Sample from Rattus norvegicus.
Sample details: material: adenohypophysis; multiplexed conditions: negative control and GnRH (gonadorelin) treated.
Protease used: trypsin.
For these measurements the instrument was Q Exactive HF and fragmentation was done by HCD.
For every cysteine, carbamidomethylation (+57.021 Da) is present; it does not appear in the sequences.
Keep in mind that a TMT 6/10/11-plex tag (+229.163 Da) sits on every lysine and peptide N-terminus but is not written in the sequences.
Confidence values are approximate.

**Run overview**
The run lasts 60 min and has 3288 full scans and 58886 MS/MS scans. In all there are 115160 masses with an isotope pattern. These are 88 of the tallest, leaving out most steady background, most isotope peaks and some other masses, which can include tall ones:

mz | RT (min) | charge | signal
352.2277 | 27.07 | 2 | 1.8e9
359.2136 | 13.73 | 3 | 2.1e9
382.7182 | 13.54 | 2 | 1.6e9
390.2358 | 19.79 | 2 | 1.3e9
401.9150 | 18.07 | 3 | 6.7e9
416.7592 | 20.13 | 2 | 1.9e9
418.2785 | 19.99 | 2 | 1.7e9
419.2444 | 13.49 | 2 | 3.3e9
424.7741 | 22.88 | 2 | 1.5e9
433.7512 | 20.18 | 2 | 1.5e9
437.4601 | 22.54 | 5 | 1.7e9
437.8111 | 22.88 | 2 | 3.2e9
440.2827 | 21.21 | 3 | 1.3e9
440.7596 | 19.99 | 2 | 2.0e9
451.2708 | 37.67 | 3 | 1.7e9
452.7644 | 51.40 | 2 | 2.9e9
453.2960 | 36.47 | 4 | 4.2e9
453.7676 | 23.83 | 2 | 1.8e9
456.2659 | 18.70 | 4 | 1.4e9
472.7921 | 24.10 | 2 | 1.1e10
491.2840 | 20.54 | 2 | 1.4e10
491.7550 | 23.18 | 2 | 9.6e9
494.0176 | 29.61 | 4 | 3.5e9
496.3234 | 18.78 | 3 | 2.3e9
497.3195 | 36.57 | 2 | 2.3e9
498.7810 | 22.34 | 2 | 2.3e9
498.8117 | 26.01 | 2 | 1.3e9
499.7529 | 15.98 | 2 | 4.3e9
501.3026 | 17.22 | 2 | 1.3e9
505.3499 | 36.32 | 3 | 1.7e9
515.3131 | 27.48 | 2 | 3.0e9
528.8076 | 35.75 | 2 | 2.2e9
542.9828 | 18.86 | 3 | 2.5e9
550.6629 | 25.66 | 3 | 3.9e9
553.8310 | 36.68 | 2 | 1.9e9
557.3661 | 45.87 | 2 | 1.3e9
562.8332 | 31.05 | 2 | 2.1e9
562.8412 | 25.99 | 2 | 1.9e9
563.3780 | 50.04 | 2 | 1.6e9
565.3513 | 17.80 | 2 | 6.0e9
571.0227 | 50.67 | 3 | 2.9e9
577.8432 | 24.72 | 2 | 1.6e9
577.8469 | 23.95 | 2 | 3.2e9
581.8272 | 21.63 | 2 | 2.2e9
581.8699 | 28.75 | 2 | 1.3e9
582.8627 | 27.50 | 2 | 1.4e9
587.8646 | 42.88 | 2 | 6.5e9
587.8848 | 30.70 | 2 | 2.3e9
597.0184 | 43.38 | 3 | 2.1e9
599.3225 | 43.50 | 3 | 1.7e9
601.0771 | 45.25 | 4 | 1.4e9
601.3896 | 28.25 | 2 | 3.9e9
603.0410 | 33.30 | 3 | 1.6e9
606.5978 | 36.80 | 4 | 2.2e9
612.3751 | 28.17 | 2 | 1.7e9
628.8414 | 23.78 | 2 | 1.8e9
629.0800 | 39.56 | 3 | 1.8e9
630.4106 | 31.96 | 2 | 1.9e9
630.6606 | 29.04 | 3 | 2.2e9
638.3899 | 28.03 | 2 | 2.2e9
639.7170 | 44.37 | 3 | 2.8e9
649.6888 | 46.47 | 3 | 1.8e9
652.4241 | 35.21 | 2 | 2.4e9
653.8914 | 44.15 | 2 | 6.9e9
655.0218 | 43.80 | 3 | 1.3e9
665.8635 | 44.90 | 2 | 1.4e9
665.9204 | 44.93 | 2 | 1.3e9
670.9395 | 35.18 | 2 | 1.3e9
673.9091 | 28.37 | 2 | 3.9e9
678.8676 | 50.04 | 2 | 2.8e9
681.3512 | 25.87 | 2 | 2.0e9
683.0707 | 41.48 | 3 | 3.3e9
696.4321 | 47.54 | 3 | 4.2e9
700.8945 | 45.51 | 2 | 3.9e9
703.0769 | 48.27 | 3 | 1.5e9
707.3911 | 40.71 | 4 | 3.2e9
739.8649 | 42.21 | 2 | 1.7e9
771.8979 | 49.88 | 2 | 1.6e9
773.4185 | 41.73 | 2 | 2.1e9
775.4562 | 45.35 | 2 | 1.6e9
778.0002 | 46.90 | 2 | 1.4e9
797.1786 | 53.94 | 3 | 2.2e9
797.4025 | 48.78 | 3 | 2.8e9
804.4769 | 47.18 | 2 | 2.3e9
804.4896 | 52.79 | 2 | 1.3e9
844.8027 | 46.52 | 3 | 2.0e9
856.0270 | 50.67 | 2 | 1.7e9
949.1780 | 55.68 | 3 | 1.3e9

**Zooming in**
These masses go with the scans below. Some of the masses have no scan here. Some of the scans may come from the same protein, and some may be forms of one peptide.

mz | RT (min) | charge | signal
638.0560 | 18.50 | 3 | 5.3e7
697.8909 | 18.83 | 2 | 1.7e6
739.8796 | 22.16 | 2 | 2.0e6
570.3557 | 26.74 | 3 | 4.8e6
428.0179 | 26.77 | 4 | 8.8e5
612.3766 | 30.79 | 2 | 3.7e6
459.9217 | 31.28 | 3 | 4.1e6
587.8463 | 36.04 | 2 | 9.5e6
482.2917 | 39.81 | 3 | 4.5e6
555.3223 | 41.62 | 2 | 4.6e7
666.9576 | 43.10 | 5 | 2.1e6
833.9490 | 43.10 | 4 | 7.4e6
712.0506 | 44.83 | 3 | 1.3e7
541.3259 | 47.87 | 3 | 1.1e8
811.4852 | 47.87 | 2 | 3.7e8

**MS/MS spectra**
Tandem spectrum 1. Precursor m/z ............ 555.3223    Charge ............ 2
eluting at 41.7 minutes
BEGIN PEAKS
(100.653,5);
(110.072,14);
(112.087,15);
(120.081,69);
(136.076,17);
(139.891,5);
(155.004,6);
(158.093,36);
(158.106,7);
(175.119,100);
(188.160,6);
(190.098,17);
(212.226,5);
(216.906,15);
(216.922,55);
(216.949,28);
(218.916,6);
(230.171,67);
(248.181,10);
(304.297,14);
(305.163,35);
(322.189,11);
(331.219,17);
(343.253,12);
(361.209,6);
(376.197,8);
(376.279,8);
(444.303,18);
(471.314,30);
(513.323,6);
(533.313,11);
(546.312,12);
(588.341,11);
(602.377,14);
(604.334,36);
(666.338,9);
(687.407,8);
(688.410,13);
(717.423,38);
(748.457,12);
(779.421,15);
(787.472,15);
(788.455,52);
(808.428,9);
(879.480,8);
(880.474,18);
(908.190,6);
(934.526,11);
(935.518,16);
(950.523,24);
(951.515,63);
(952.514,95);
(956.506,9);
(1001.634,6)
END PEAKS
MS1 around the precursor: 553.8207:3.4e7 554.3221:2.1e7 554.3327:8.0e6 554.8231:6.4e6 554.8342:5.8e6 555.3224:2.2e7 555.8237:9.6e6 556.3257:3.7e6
Interpretation: TICLAFR 0.99
From: Plasma membrane calcium-transporting ATPase 1 (Atp2b1, P11505)
Fragment assignments:
BEGIN PEAKS
(100.653,5) ?;
(110.072,14) ?;
(112.087,15) imm(R-NH3);
(120.081,69) imm(F);
(136.076,17) ?;
(139.891,5) ?;
(155.004,6) ?;
(158.093,36) y1-NH3;
(158.106,7) ?;
(175.119,100) y1;
(188.160,6) ?;
(190.098,17) ?;
(212.226,5) ?;
(216.906,15) ?;
(216.922,55) ?;
(216.949,28) ?;
(218.916,6) ?;
(230.171,67) tag ion;
(248.181,10) ?;
(304.297,14) ?;
(305.163,35) y2-NH3;
(322.189,11) y2;
(331.219,17) b1;
(343.253,12) ?;
(361.209,6) ?;
(376.197,8) y3-NH3;
(376.279,8) ?;
(444.303,18) b2;
(471.314,30) ?;
(513.323,6) ?;
(533.313,11) ?;
(546.312,12) prec-H2O^2;
(588.341,11) ?;
(602.377,14) ?;
(604.334,36) b3;
(666.338,9) y5;
(687.407,8) ?;
(688.410,13) ?;
(717.423,38) b4;
(748.457,12) ?;
(779.421,15) y6;
(787.472,15) ?;
(788.455,52) b5;
(808.428,9) ?;
(879.480,8) ?;
(880.474,18) ?;
(908.190,6) ?;
(934.526,11) ?;
(935.518,16) b6;
(950.523,24) ?;
(951.515,63) ?;
(952.514,95) ?;
(956.506,9) ?;
(1001.634,6) ?
END PEAKS

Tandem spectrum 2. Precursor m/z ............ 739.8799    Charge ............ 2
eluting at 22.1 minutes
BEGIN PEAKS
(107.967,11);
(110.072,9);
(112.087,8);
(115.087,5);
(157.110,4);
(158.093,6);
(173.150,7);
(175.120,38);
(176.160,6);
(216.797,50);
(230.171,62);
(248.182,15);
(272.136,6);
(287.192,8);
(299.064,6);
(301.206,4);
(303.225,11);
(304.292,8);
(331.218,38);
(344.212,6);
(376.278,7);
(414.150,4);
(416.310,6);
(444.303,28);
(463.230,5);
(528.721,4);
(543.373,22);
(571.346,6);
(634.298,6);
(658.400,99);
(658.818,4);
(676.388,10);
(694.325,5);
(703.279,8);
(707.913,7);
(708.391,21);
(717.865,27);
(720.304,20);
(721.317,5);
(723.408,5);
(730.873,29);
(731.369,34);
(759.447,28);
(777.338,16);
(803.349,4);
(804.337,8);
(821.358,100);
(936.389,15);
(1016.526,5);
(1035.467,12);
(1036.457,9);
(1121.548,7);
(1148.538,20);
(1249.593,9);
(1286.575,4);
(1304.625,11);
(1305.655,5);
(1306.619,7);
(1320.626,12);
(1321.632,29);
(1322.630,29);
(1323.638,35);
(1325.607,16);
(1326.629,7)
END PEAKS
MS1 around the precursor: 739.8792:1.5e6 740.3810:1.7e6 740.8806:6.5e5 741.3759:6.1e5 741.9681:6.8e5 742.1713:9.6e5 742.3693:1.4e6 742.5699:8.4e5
Interpretation: TLVDTPCSSNR 0.99
From: Enhancer trap locus 4 (Etl4, A0A8I6GEH8)
Fragment assignments:
BEGIN PEAKS
(107.967,11) ?;
(110.072,9) ?;
(112.087,8) imm(R-NH3);
(115.087,5) ?;
(157.110,4) y1-H2O;
(158.093,6) y1-NH3;
(173.150,7) ?;
(175.120,38) y1;
(176.160,6) ?;
(216.797,50) ?;
(230.171,62) tag ion;
(248.182,15) ?;
(272.136,6) y2-NH3;
(287.192,8) ?;
(299.064,6) ?;
(301.206,4) ?;
(303.225,11) a1;
(304.292,8) ?;
(331.218,38) b1;
(344.212,6) ?;
(376.278,7) ?;
(414.150,4) ?;
(416.310,6) a2;
(444.303,28) b2;
(463.230,5) y4;
(528.721,4) ?;
(543.373,22) b3;
(571.346,6) ?;
(634.298,6) ?;
(658.400,99) b4;
(658.818,4) ?;
(676.388,10) ?;
(694.325,5) ?;
(703.279,8) y6-NH3;
(707.913,7) ?;
(708.391,21) ?;
(717.865,27) ?;
(720.304,20) y6;
(721.317,5) ?;
(723.408,5) ?;
(730.873,29) prec-H2O^2;
(731.369,34) prec-NH3^2;
(759.447,28) b5;
(777.338,16) ?;
(803.349,4) y7-H2O;
(804.337,8) y7-NH3;
(821.358,100) y7;
(936.389,15) y8;
(1016.526,5) b7;
(1035.467,12) y9;
(1036.457,9) ?;
(1121.548,7) ?;
(1148.538,20) y10;
(1249.593,9) ?;
(1286.575,4) ?;
(1304.625,11) b10;
(1305.655,5) ?;
(1306.619,7) ?;
(1320.626,12) ?;
(1321.632,29) ?;
(1322.630,29) ?;
(1323.638,35) ?;
(1325.607,16) ?;
(1326.629,7) ?
END PEAKS

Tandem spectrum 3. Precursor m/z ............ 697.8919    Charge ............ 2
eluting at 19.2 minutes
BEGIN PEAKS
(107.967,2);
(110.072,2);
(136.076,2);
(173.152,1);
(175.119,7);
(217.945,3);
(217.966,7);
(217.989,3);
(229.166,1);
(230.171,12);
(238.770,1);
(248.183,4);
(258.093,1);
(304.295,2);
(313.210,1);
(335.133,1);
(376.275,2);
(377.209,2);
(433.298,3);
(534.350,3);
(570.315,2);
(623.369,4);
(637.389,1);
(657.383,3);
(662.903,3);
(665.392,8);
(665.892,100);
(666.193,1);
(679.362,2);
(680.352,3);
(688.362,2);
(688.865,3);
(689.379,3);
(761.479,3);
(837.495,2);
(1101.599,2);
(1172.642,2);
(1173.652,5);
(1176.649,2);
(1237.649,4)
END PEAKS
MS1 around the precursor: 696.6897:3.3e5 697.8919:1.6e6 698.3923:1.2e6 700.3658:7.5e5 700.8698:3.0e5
Interpretation: M(+15.99)QENITGK 0.90
From: Ribosomal L1 domain-containing protein 1 (Rsl1d1, A0A0G2JY68)
Fragment assignments:
BEGIN PEAKS
(107.967,2) ?;
(110.072,2) ?;
(136.076,2) ?;
(173.152,1) ?;
(175.119,7) ?;
(217.945,3) ?;
(217.966,7) ?;
(217.989,3) ?;
(229.166,1) ?;
(230.171,12) tag ion;
(238.770,1) ?;
(248.183,4) ?;
(258.093,1) ?;
(304.295,2) ?;
(313.210,1) ?;
(335.133,1) ?;
(376.275,2) y1;
(377.209,2) b1;
(433.298,3) y2;
(534.350,3) y3;
(570.315,2) b3-CH4SO;
(623.369,4) ?;
(637.389,1) ?;
(657.383,3) ?;
(662.903,3) ?;
(665.392,8) ?;
(665.892,100) prec-CH4SO^2;
(666.193,1) ?;
(679.362,2) ?;
(680.352,3) ?;
(688.362,2) ?;
(688.865,3) ?;
(689.379,3) prec-NH3^2;
(761.479,3) y5;
(837.495,2) ?;
(1101.599,2) ?;
(1172.642,2) ?;
(1173.652,5) ?;
(1176.649,2) ?;
(1237.649,4) ?
END PEAKS

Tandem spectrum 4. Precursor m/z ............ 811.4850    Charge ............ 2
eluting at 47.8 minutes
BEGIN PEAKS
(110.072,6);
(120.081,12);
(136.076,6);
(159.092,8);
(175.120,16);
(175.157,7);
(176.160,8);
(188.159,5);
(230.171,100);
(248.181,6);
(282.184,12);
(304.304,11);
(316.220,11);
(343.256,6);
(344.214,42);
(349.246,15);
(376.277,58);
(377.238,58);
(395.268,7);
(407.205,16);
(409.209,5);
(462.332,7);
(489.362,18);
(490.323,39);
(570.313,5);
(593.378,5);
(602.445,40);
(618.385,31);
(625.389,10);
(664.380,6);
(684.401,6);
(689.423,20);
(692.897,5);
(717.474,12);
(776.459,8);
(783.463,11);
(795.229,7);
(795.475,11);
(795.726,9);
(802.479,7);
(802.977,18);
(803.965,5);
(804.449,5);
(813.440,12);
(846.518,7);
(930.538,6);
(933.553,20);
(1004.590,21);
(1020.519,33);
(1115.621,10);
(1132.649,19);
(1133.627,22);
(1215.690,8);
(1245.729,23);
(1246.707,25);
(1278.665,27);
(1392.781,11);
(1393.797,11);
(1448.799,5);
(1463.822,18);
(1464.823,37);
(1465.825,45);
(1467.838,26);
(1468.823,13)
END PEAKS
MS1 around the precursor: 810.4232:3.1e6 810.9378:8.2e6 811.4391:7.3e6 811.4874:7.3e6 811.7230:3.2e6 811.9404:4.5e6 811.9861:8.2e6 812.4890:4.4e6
Interpretation: FIQASEDLLK 0.99
From: Nucleoside diphosphate kinase A (Nme1, Q05982)
Fragment assignments:
BEGIN PEAKS
(110.072,6) ?;
(120.081,12) imm(F);
(136.076,6) ?;
(159.092,8) ?;
(175.120,16) ?;
(175.157,7) ?;
(176.160,8) ?;
(188.159,5) ?;
(230.171,100) tag ion;
(248.181,6) ?;
(282.184,12) ?;
(304.304,11) ?;
(316.220,11) ?;
(343.256,6) ?;
(344.214,42) ?;
(349.246,15) a1;
(376.277,58) y1;
(377.238,58) b1;
(395.268,7) ?;
(407.205,16) ?;
(409.209,5) ?;
(462.332,7) a2;
(489.362,18) y2;
(490.323,39) b2;
(570.313,5) ?;
(593.378,5) ?;
(602.445,40) y3;
(618.385,31) b3;
(625.389,10) ?;
(664.380,6) ?;
(684.401,6) ?;
(689.423,20) b4;
(692.897,5) ?;
(717.474,12) y4;
(776.459,8) b5;
(783.463,11) ?;
(795.229,7) ?;
(795.475,11) ?;
(795.726,9) ?;
(802.479,7) prec-H2O^2;
(802.977,18) prec-NH3^2;
(803.965,5) ?;
(804.449,5) ?;
(813.440,12) ?;
(846.518,7) y5;
(930.538,6) ?;
(933.553,20) y6;
(1004.590,21) y7;
(1020.519,33) b7;
(1115.621,10) y8-NH3;
(1132.649,19) y8;
(1133.627,22) b8;
(1215.690,8) ?;
(1245.729,23) y9;
(1246.707,25) b9;
(1278.665,27) ?;
(1392.781,11) ?;
(1393.797,11) ?;
(1448.799,5) ?;
(1463.822,18) ?;
(1464.823,37) ?;
(1465.825,45) ?;
(1467.838,26) ?;
(1468.823,13) ?
END PEAKS

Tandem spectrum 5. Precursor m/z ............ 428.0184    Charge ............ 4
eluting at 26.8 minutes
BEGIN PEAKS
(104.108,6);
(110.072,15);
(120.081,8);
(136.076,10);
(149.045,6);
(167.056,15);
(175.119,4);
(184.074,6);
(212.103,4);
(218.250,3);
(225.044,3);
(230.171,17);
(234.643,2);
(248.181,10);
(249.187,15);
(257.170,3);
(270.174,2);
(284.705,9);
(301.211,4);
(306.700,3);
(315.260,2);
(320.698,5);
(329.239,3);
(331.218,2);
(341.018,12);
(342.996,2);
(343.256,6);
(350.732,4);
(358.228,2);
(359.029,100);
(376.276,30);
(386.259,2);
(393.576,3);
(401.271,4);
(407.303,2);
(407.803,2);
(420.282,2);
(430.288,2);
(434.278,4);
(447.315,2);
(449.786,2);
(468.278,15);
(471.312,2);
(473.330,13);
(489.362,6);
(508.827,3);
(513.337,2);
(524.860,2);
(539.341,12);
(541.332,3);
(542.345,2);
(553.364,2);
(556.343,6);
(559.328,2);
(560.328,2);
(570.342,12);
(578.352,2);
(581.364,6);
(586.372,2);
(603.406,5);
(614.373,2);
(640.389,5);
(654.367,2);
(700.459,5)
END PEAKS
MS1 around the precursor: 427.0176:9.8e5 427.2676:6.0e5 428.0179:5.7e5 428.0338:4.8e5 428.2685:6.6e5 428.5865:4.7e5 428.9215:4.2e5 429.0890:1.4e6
Interpretation: VTAGALRPSGPPK 0.99
From: Enhancer trap locus 4 (Etl4, A0A8I6GEH8)
Fragment assignments:
BEGIN PEAKS
(104.108,6) ?;
(110.072,15) ?;
(120.081,8) ?;
(136.076,10) ?;
(149.045,6) ?;
(167.056,15) ?;
(175.119,4) ?;
(184.074,6) ?;
(212.103,4) ?;
(218.250,3) ?;
(225.044,3) ?;
(230.171,17) tag ion;
(234.643,2) ?;
(248.181,10) ?;
(249.187,15) ?;
(257.170,3) ?;
(270.174,2) ?;
(284.705,9) ?;
(301.211,4) ?;
(306.700,3) ?;
(315.260,2) ?;
(320.698,5) y11^4;
(329.239,3) b1;
(331.218,2) ?;
(341.018,12) ?;
(342.996,2) ?;
(343.256,6) ?;
(350.732,4) ?;
(358.228,2) ?;
(359.029,100) ?;
(376.276,30) y1;
(386.259,2) ?;
(393.576,3) ?;
(401.271,4) ?;
(407.303,2) ?;
(407.803,2) ?;
(420.282,2) ?;
(430.288,2) b2;
(434.278,4) ?;
(447.315,2) ?;
(449.786,2) b7^2;
(468.278,15) ?;
(471.312,2) ?;
(473.330,13) y2;
(489.362,6) ?;
(508.827,3) ?;
(513.337,2) ?;
(524.860,2) ?;
(539.341,12) ?;
(541.332,3) ?;
(542.345,2) ?;
(553.364,2) ?;
(556.343,6) ?;
(559.328,2) ?;
(560.328,2) ?;
(570.342,12) b10^2;
(578.352,2) ?;
(581.364,6) ?;
(586.372,2) ?;
(603.406,5) ?;
(614.373,2) ?;
(640.389,5) y11^2;
(654.367,2) ?;
(700.459,5) ?
END PEAKS

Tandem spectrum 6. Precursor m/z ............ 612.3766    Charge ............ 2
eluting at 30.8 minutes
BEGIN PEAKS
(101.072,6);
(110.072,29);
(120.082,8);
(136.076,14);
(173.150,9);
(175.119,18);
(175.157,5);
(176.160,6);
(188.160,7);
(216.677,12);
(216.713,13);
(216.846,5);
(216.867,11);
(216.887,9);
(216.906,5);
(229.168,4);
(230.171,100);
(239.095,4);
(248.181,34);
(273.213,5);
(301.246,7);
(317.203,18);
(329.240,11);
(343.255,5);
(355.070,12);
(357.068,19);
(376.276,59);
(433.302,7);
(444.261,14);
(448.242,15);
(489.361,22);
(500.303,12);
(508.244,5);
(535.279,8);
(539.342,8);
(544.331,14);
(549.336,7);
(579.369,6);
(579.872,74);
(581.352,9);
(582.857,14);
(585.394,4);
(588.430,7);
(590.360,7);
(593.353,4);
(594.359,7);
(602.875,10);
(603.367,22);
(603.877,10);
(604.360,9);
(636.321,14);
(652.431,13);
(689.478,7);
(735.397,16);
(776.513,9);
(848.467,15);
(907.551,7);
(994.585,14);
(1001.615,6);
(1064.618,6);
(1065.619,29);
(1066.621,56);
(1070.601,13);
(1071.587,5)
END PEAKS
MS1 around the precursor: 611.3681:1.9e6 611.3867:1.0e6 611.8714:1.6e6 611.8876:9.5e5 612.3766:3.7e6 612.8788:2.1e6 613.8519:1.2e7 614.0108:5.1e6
Interpretation: SMSTVLK 0.55 / SMSTVIK 0.40
The sequence fits with Ile and with Leu.
From: Plasma membrane calcium-transporting ATPase 1 (Atp2b1, P11505) (or a close relative)
Fragment assignments for the leading candidate:
BEGIN PEAKS
(101.072,6) ?;
(110.072,29) ?;
(120.082,8) ?;
(136.076,14) ?;
(173.150,9) ?;
(175.119,18) ?;
(175.157,5) ?;
(176.160,6) ?;
(188.160,7) ?;
(216.677,12) ?;
(216.713,13) ?;
(216.846,5) ?;
(216.867,11) ?;
(216.887,9) ?;
(216.906,5) ?;
(229.168,4) ?;
(230.171,100) tag ion;
(239.095,4) ?;
(248.181,34) ?;
(273.213,5) ?;
(301.246,7) ?;
(317.203,18) b1;
(329.240,11) ?;
(343.255,5) ?;
(355.070,12) ?;
(357.068,19) ?;
(376.276,59) y1;
(433.302,7) ?;
(444.261,14) ?;
(448.242,15) b2;
(489.361,22) y2;
(500.303,12) ?;
(508.244,5) ?;
(535.279,8) b3;
(539.342,8) ?;
(544.331,14) ?;
(549.336,7) ?;
(579.369,6) ?;
(579.872,74) ?;
(581.352,9) ?;
(582.857,14) ?;
(585.394,4) ?;
(588.430,7) y3;
(590.360,7) ?;
(593.353,4) ?;
(594.359,7) ?;
(602.875,10) ?;
(603.367,22) prec-H2O^2;
(603.877,10) ?;
(604.360,9) ?;
(636.321,14) b4;
(652.431,13) ?;
(689.478,7) y4;
(735.397,16) b5;
(776.513,9) y5;
(848.467,15) b6;
(907.551,7) y6;
(994.585,14) ?;
(1001.615,6) ?;
(1064.618,6) ?;
(1065.619,29) ?;
(1066.621,56) ?;
(1070.601,13) ?;
(1071.587,5) ?
END PEAKS

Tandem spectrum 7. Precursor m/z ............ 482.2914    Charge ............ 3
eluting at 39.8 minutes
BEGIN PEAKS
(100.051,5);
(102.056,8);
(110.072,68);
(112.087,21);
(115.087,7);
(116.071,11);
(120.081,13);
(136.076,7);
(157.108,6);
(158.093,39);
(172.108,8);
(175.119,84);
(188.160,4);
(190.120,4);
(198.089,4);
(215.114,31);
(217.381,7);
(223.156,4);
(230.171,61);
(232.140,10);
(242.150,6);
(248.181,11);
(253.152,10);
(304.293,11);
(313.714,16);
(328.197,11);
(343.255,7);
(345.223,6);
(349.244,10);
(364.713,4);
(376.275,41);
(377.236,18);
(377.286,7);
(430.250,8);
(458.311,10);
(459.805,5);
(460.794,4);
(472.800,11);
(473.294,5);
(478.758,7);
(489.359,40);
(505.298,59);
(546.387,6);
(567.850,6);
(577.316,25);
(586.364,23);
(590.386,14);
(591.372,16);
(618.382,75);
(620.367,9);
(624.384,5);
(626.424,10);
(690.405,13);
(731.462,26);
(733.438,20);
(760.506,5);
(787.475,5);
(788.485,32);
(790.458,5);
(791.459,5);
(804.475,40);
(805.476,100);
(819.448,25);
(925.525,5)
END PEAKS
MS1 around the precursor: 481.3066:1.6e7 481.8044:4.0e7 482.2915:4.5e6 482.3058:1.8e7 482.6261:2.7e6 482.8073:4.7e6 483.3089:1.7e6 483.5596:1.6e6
Interpretation: EAFLEHLK 0.99
From: Enhancer trap locus 4 (Etl4, A0A8I6GEH8)
Fragment assignments:
BEGIN PEAKS
(100.051,5) ?;
(102.056,8) imm(E);
(110.072,68) imm(H);
(112.087,21) ?;
(115.087,7) ?;
(116.071,11) ?;
(120.081,13) imm(F);
(136.076,7) ?;
(157.108,6) ?;
(158.093,39) ?;
(172.108,8) ?;
(175.119,84) ?;
(188.160,4) ?;
(190.120,4) ?;
(198.089,4) ?;
(215.114,31) ?;
(217.381,7) ?;
(223.156,4) ?;
(230.171,61) tag ion;
(232.140,10) ?;
(242.150,6) ?;
(248.181,11) ?;
(253.152,10) ?;
(304.293,11) ?;
(313.714,16) y3^2;
(328.197,11) ?;
(343.255,7) ?;
(345.223,6) ?;
(349.244,10) ?;
(364.713,4) ?;
(376.275,41) y1;
(377.236,18) ?;
(377.286,7) ?;
(430.250,8) b2;
(458.311,10) ?;
(459.805,5) ?;
(460.794,4) ?;
(472.800,11) ?;
(473.294,5) ?;
(478.758,7) b6^2;
(489.359,40) y2;
(505.298,59) ?;
(546.387,6) ?;
(567.850,6) ?;
(577.316,25) b3;
(586.364,23) ?;
(590.386,14) ?;
(591.372,16) ?;
(618.382,75) ?;
(620.367,9) ?;
(624.384,5) ?;
(626.424,10) y3;
(690.405,13) b4;
(731.462,26) ?;
(733.438,20) ?;
(760.506,5) ?;
(787.475,5) ?;
(788.485,32) ?;
(790.458,5) ?;
(791.459,5) ?;
(804.475,40) ?;
(805.476,100) ?;
(819.448,25) b5;
(925.525,5) ?
END PEAKS

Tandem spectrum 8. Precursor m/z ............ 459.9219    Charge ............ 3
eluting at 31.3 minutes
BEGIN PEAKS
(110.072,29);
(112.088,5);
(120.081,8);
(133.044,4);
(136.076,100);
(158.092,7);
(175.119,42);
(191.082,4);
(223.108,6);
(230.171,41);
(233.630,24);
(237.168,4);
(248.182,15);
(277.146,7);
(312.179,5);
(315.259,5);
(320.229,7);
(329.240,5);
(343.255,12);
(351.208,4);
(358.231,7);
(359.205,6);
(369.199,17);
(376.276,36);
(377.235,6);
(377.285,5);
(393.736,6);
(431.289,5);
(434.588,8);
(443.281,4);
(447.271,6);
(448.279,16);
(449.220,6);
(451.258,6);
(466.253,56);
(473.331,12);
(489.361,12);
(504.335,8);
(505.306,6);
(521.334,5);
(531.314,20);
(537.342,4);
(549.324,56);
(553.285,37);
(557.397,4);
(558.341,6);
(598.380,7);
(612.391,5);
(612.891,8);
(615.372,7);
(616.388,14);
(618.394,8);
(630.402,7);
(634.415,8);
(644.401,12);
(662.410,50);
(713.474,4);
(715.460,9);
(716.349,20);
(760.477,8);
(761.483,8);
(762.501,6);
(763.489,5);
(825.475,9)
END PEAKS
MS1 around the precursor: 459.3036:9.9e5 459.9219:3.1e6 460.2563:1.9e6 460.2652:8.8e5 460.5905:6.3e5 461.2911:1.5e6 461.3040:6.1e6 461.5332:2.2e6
Interpretation: FATLYSPGHR 0.99
From: Endonuclease domain containing 1 (Endod1, D3ZIP8)
Fragment assignments:
BEGIN PEAKS
(110.072,29) imm(H);
(112.088,5) imm(R-NH3);
(120.081,8) imm(F);
(133.044,4) ?;
(136.076,100) imm(Y);
(158.092,7) y1-NH3;
(175.119,42) y1;
(191.082,4) ?;
(223.108,6) ?;
(230.171,41) tag ion;
(233.630,24) y4^2;
(237.168,4) ?;
(248.182,15) ?;
(277.146,7) y5^2;
(312.179,5) y2;
(315.259,5) ?;
(320.229,7) ?;
(329.240,5) ?;
(343.255,12) ?;
(351.208,4) ?;
(358.231,7) ?;
(359.205,6) ?;
(369.199,17) y3;
(376.276,36) ?;
(377.235,6) ?;
(377.285,5) ?;
(393.736,6) ?;
(431.289,5) ?;
(434.588,8) ?;
(443.281,4) ?;
(447.271,6) ?;
(448.279,16) b2;
(449.220,6) ?;
(451.258,6) ?;
(466.253,56) y4;
(473.331,12) ?;
(489.361,12) ?;
(504.335,8) ?;
(505.306,6) ?;
(521.334,5) a3;
(531.314,20) b3-H2O;
(537.342,4) ?;
(549.324,56) b3;
(553.285,37) y5;
(557.397,4) ?;
(558.341,6) ?;
(598.380,7) ?;
(612.391,5) ?;
(612.891,8) ?;
(615.372,7) ?;
(616.388,14) ?;
(618.394,8) ?;
(630.402,7) ?;
(634.415,8) a4;
(644.401,12) b4-H2O;
(662.410,50) b4;
(713.474,4) ?;
(715.460,9) ?;
(716.349,20) y6;
(760.477,8) ?;
(761.483,8) ?;
(762.501,6) ?;
(763.489,5) ?;
(825.475,9) b5
END PEAKS

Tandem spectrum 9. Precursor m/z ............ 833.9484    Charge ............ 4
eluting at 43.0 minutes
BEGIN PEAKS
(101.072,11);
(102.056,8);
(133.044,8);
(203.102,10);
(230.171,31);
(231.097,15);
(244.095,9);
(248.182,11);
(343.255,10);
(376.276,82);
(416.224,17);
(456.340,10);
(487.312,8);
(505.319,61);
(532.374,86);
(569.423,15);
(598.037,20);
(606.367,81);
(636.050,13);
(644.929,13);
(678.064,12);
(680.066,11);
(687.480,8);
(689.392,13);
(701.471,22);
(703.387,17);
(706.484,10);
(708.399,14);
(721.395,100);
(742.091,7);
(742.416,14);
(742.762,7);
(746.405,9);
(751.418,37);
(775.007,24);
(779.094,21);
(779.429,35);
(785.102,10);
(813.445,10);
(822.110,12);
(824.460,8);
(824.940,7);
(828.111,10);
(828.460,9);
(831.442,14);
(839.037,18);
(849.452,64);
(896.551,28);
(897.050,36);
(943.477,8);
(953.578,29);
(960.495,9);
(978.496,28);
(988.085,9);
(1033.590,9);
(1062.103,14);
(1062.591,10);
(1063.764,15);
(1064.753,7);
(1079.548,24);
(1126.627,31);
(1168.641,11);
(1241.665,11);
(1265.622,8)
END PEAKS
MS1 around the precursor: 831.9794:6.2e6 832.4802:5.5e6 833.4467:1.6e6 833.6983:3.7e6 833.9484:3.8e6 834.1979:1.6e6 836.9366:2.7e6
Interpretation: LLLHKPQLFQDNCGETEQDTEK as its M+2 isotope 0.99
From: Endonuclease domain containing 1 (Endod1, D3ZIP8)
Fragment assignments:
BEGIN PEAKS
(101.072,11) imm(Q);
(102.056,8) imm(E);
(133.044,8) imm(C(cam));
(203.102,10) int(ET-CO);
(230.171,31) tag ion;
(231.097,15) int(ET);
(244.095,9) int(QD);
(248.182,11) ?;
(343.255,10) b1;
(376.276,82) y1;
(416.224,17) y5-H2O^2;
(456.340,10) b2;
(487.312,8) y2-H2O;
(505.319,61) y2;
(532.374,86) b5^2;
(569.423,15) b3;
(598.037,20) b11^3;
(606.367,81) y3;
(636.050,13) b12^3;
(644.929,13) b7^2;
(678.064,12) ?;
(680.066,11) ?;
(687.480,8) ?;
(689.392,13) b13^3;
(701.471,22) b8^2;
(703.387,17) y4-H2O;
(706.484,10) b4;
(708.399,14) b14^3;
(721.395,100) y4;
(742.091,7) ?;
(742.416,14) ?;
(742.762,7) ?;
(746.405,9) ?;
(751.418,37) b15^3;
(775.007,24) b9^2;
(779.094,21) ?;
(779.429,35) ?;
(785.102,10) b16^3;
(813.445,10) ?;
(822.110,12) ?;
(824.460,8) ?;
(824.940,7) ?;
(828.111,10) b17^3;
(828.460,9) ?;
(831.442,14) y5-H2O;
(839.037,18) b10^2;
(849.452,64) y5;
(896.551,28) b11^2;
(897.050,36) b11^2 13C;
(943.477,8) ?;
(953.578,29) b12^2;
(960.495,9) y6-H2O;
(978.496,28) y6;
(988.085,9) ?;
(1033.590,9) b13^2;
(1062.103,14) b14^2;
(1062.591,10) ?;
(1063.764,15) ?;
(1064.753,7) ?;
(1079.548,24) y7;
(1126.627,31) b15^2;
(1168.641,11) b16-NH3^2;
(1241.665,11) b17^2;
(1265.622,8) ?
END PEAKS

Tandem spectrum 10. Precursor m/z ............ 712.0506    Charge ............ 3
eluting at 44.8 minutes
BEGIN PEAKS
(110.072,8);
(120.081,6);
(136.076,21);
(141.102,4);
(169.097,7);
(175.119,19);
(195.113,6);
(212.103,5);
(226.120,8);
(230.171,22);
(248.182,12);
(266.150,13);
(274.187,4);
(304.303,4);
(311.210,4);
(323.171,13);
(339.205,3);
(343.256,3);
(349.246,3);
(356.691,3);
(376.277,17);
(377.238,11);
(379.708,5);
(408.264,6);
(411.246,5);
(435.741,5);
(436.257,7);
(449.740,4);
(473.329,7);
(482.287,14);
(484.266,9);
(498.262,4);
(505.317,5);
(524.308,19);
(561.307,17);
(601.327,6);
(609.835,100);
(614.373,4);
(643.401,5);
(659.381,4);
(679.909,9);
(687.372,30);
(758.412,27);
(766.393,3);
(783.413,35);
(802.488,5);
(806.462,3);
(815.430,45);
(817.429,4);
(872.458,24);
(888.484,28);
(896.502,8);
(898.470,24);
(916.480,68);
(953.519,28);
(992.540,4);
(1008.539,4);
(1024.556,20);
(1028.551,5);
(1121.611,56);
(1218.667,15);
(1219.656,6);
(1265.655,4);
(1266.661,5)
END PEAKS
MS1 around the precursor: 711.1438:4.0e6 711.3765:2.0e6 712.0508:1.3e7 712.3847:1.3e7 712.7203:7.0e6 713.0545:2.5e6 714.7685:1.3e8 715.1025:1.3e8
Interpretation: FFYAGTPPAGLATEAHVR 0.99
From: Endonuclease domain containing 1 (Endod1, D3ZIP8)
Fragment assignments:
BEGIN PEAKS
(110.072,8) imm(H);
(120.081,6) imm(F);
(136.076,21) imm(Y);
(141.102,4) int(PA-CO);
(169.097,7) int(PA);
(175.119,19) y1;
(195.113,6) int(PP);
(212.103,5) ?;
(226.120,8) int(PAG);
(230.171,22) tag ion;
(248.182,12) ?;
(266.150,13) int(PPA);
(274.187,4) y2;
(304.303,4) ?;
(311.210,4) ?;
(323.171,13) int(PPAG);
(339.205,3) int(PAGL);
(343.256,3) ?;
(349.246,3) a1;
(356.691,3) y6^2;
(376.277,17) ?;
(377.238,11) b1;
(379.708,5) ?;
(408.264,6) ?;
(411.246,5) y3;
(435.741,5) ?;
(436.257,7) int(PPAGL);
(449.740,4) ?;
(473.329,7) ?;
(482.287,14) y4;
(484.266,9) ?;
(498.262,4) ?;
(505.317,5) ?;
(524.308,19) b2;
(561.307,17) y11^2;
(601.327,6) y12-NH3^2;
(609.835,100) y12^2;
(614.373,4) ?;
(643.401,5) ?;
(659.381,4) a3;
(679.909,9) ?;
(687.372,30) b3;
(758.412,27) b4;
(766.393,3) y7-NH3;
(783.413,35) y7;
(802.488,5) ?;
(806.462,3) ?;
(815.430,45) b5;
(817.429,4) ?;
(872.458,24) ?;
(888.484,28) a6;
(896.502,8) y8;
(898.470,24) b6-H2O;
(916.480,68) b6;
(953.519,28) y9;
(992.540,4) ?;
(1008.539,4) ?;
(1024.556,20) y10;
(1028.551,5) ?;
(1121.611,56) y11;
(1218.667,15) y12;
(1219.656,6) ?;
(1265.655,4) ?;
(1266.661,5) ?
END PEAKS

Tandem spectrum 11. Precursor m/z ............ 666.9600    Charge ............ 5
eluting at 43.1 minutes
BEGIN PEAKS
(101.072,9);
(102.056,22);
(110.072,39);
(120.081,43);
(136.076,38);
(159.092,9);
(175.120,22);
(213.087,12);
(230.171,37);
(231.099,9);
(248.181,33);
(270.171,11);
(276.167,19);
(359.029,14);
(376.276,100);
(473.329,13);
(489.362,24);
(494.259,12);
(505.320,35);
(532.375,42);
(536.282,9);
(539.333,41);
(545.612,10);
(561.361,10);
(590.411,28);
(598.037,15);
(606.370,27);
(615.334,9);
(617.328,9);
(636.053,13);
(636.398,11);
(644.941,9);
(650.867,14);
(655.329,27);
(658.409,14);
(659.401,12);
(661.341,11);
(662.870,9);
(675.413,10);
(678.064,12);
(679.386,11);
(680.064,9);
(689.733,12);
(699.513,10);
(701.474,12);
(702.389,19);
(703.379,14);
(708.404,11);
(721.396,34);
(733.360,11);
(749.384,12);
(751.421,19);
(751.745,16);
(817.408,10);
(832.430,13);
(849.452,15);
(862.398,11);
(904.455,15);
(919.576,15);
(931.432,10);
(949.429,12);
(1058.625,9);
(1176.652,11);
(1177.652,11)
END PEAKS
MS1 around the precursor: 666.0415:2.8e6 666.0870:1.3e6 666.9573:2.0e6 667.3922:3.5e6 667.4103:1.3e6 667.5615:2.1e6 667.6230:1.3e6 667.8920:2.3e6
Interpretation: LLLHKPQLFQDNCGETEQDTEK 0.99
From: Endonuclease domain containing 1 (Endod1, D3ZIP8)
Fragment assignments:
BEGIN PEAKS
(101.072,9) imm(Q);
(102.056,22) imm(E);
(110.072,39) imm(H);
(120.081,43) imm(F);
(136.076,38) ?;
(159.092,9) ?;
(175.120,22) ?;
(213.087,12) ?;
(230.171,37) tag ion;
(231.099,9) ?;
(248.181,33) ?;
(270.171,11) ?;
(276.167,19) ?;
(359.029,14) ?;
(376.276,100) y1;
(473.329,13) ?;
(489.362,24) ?;
(494.259,12) ?;
(505.320,35) y2;
(532.375,42) b5^2;
(536.282,9) ?;
(539.333,41) ?;
(545.612,10) ?;
(561.361,10) ?;
(590.411,28) ?;
(598.037,15) b11^3;
(606.370,27) y3;
(615.334,9) ?;
(617.328,9) ?;
(636.053,13) b12^3;
(636.398,11) ?;
(644.941,9) ?;
(650.867,14) ?;
(655.329,27) ?;
(658.409,14) ?;
(659.401,12) ?;
(661.341,11) ?;
(662.870,9) ?;
(675.413,10) ?;
(678.064,12) ?;
(679.386,11) ?;
(680.064,9) ?;
(689.733,12) ?;
(699.513,10) ?;
(701.474,12) b8^2;
(702.389,19) ?;
(703.379,14) y4-H2O;
(708.404,11) b14^3;
(721.396,34) y4;
(733.360,11) ?;
(749.384,12) ?;
(751.421,19) b15^3;
(751.745,16) ?;
(817.408,10) ?;
(832.430,13) y5-NH3;
(849.452,15) y5;
(862.398,11) ?;
(904.455,15) ?;
(919.576,15) ?;
(931.432,10) ?;
(949.429,12) ?;
(1058.625,9) ?;
(1176.652,11) ?;
(1177.652,11) ?
END PEAKS

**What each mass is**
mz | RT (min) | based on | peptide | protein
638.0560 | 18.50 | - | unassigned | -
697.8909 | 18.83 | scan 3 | M(+15.99)QENITGK | Rsl1d1
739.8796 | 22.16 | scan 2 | TLVDTPCSSNR | Etl4
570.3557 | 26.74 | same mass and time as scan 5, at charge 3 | VTAGALRPSGPPK | Etl4
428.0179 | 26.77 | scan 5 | VTAGALRPSGPPK | Etl4
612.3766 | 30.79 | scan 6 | SMSTVLK (I or L uncertain) | Atp2b1 (or a close relative)
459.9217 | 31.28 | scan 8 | FATLYSPGHR | Endod1
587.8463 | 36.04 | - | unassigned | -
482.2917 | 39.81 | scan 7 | EAFLEHLK | Etl4
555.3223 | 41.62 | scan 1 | TICLAFR | Atp2b1
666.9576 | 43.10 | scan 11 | LLLHKPQLFQDNCGETEQDTEK | Endod1
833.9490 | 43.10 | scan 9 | LLLHKPQLFQDNCGETEQDTEK as its M+2 isotope | Endod1
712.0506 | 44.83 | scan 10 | FFYAGTPPAGLATEAHVR | Endod1
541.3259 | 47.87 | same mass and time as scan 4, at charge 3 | FIQASEDLLK | Nme1
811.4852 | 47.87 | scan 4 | FIQASEDLLK | Nme1

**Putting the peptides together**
- Scans 1 and 6: 2 peptides of Plasma membrane calcium-transporting ATPase 1 (Atp2b1, P11505). These scans cover residues 584-590 and 647-653 of its 1220 residues. 1 of the peptides could also come from a close relative.
- Scans 2, 5 and 7: 3 peptides of Enhancer trap locus 4 (Etl4, A0A8I6GEH8). These scans cover residues 143-150, 1258-1270 and 1736-1746 of its 1992 residues.
- Scans 8, 9, 10 and 11: 3 peptides of Endonuclease domain containing 1 (Endod1, D3ZIP8). These scans cover residues 37-54, 65-74 and 256-277 of its 500 residues.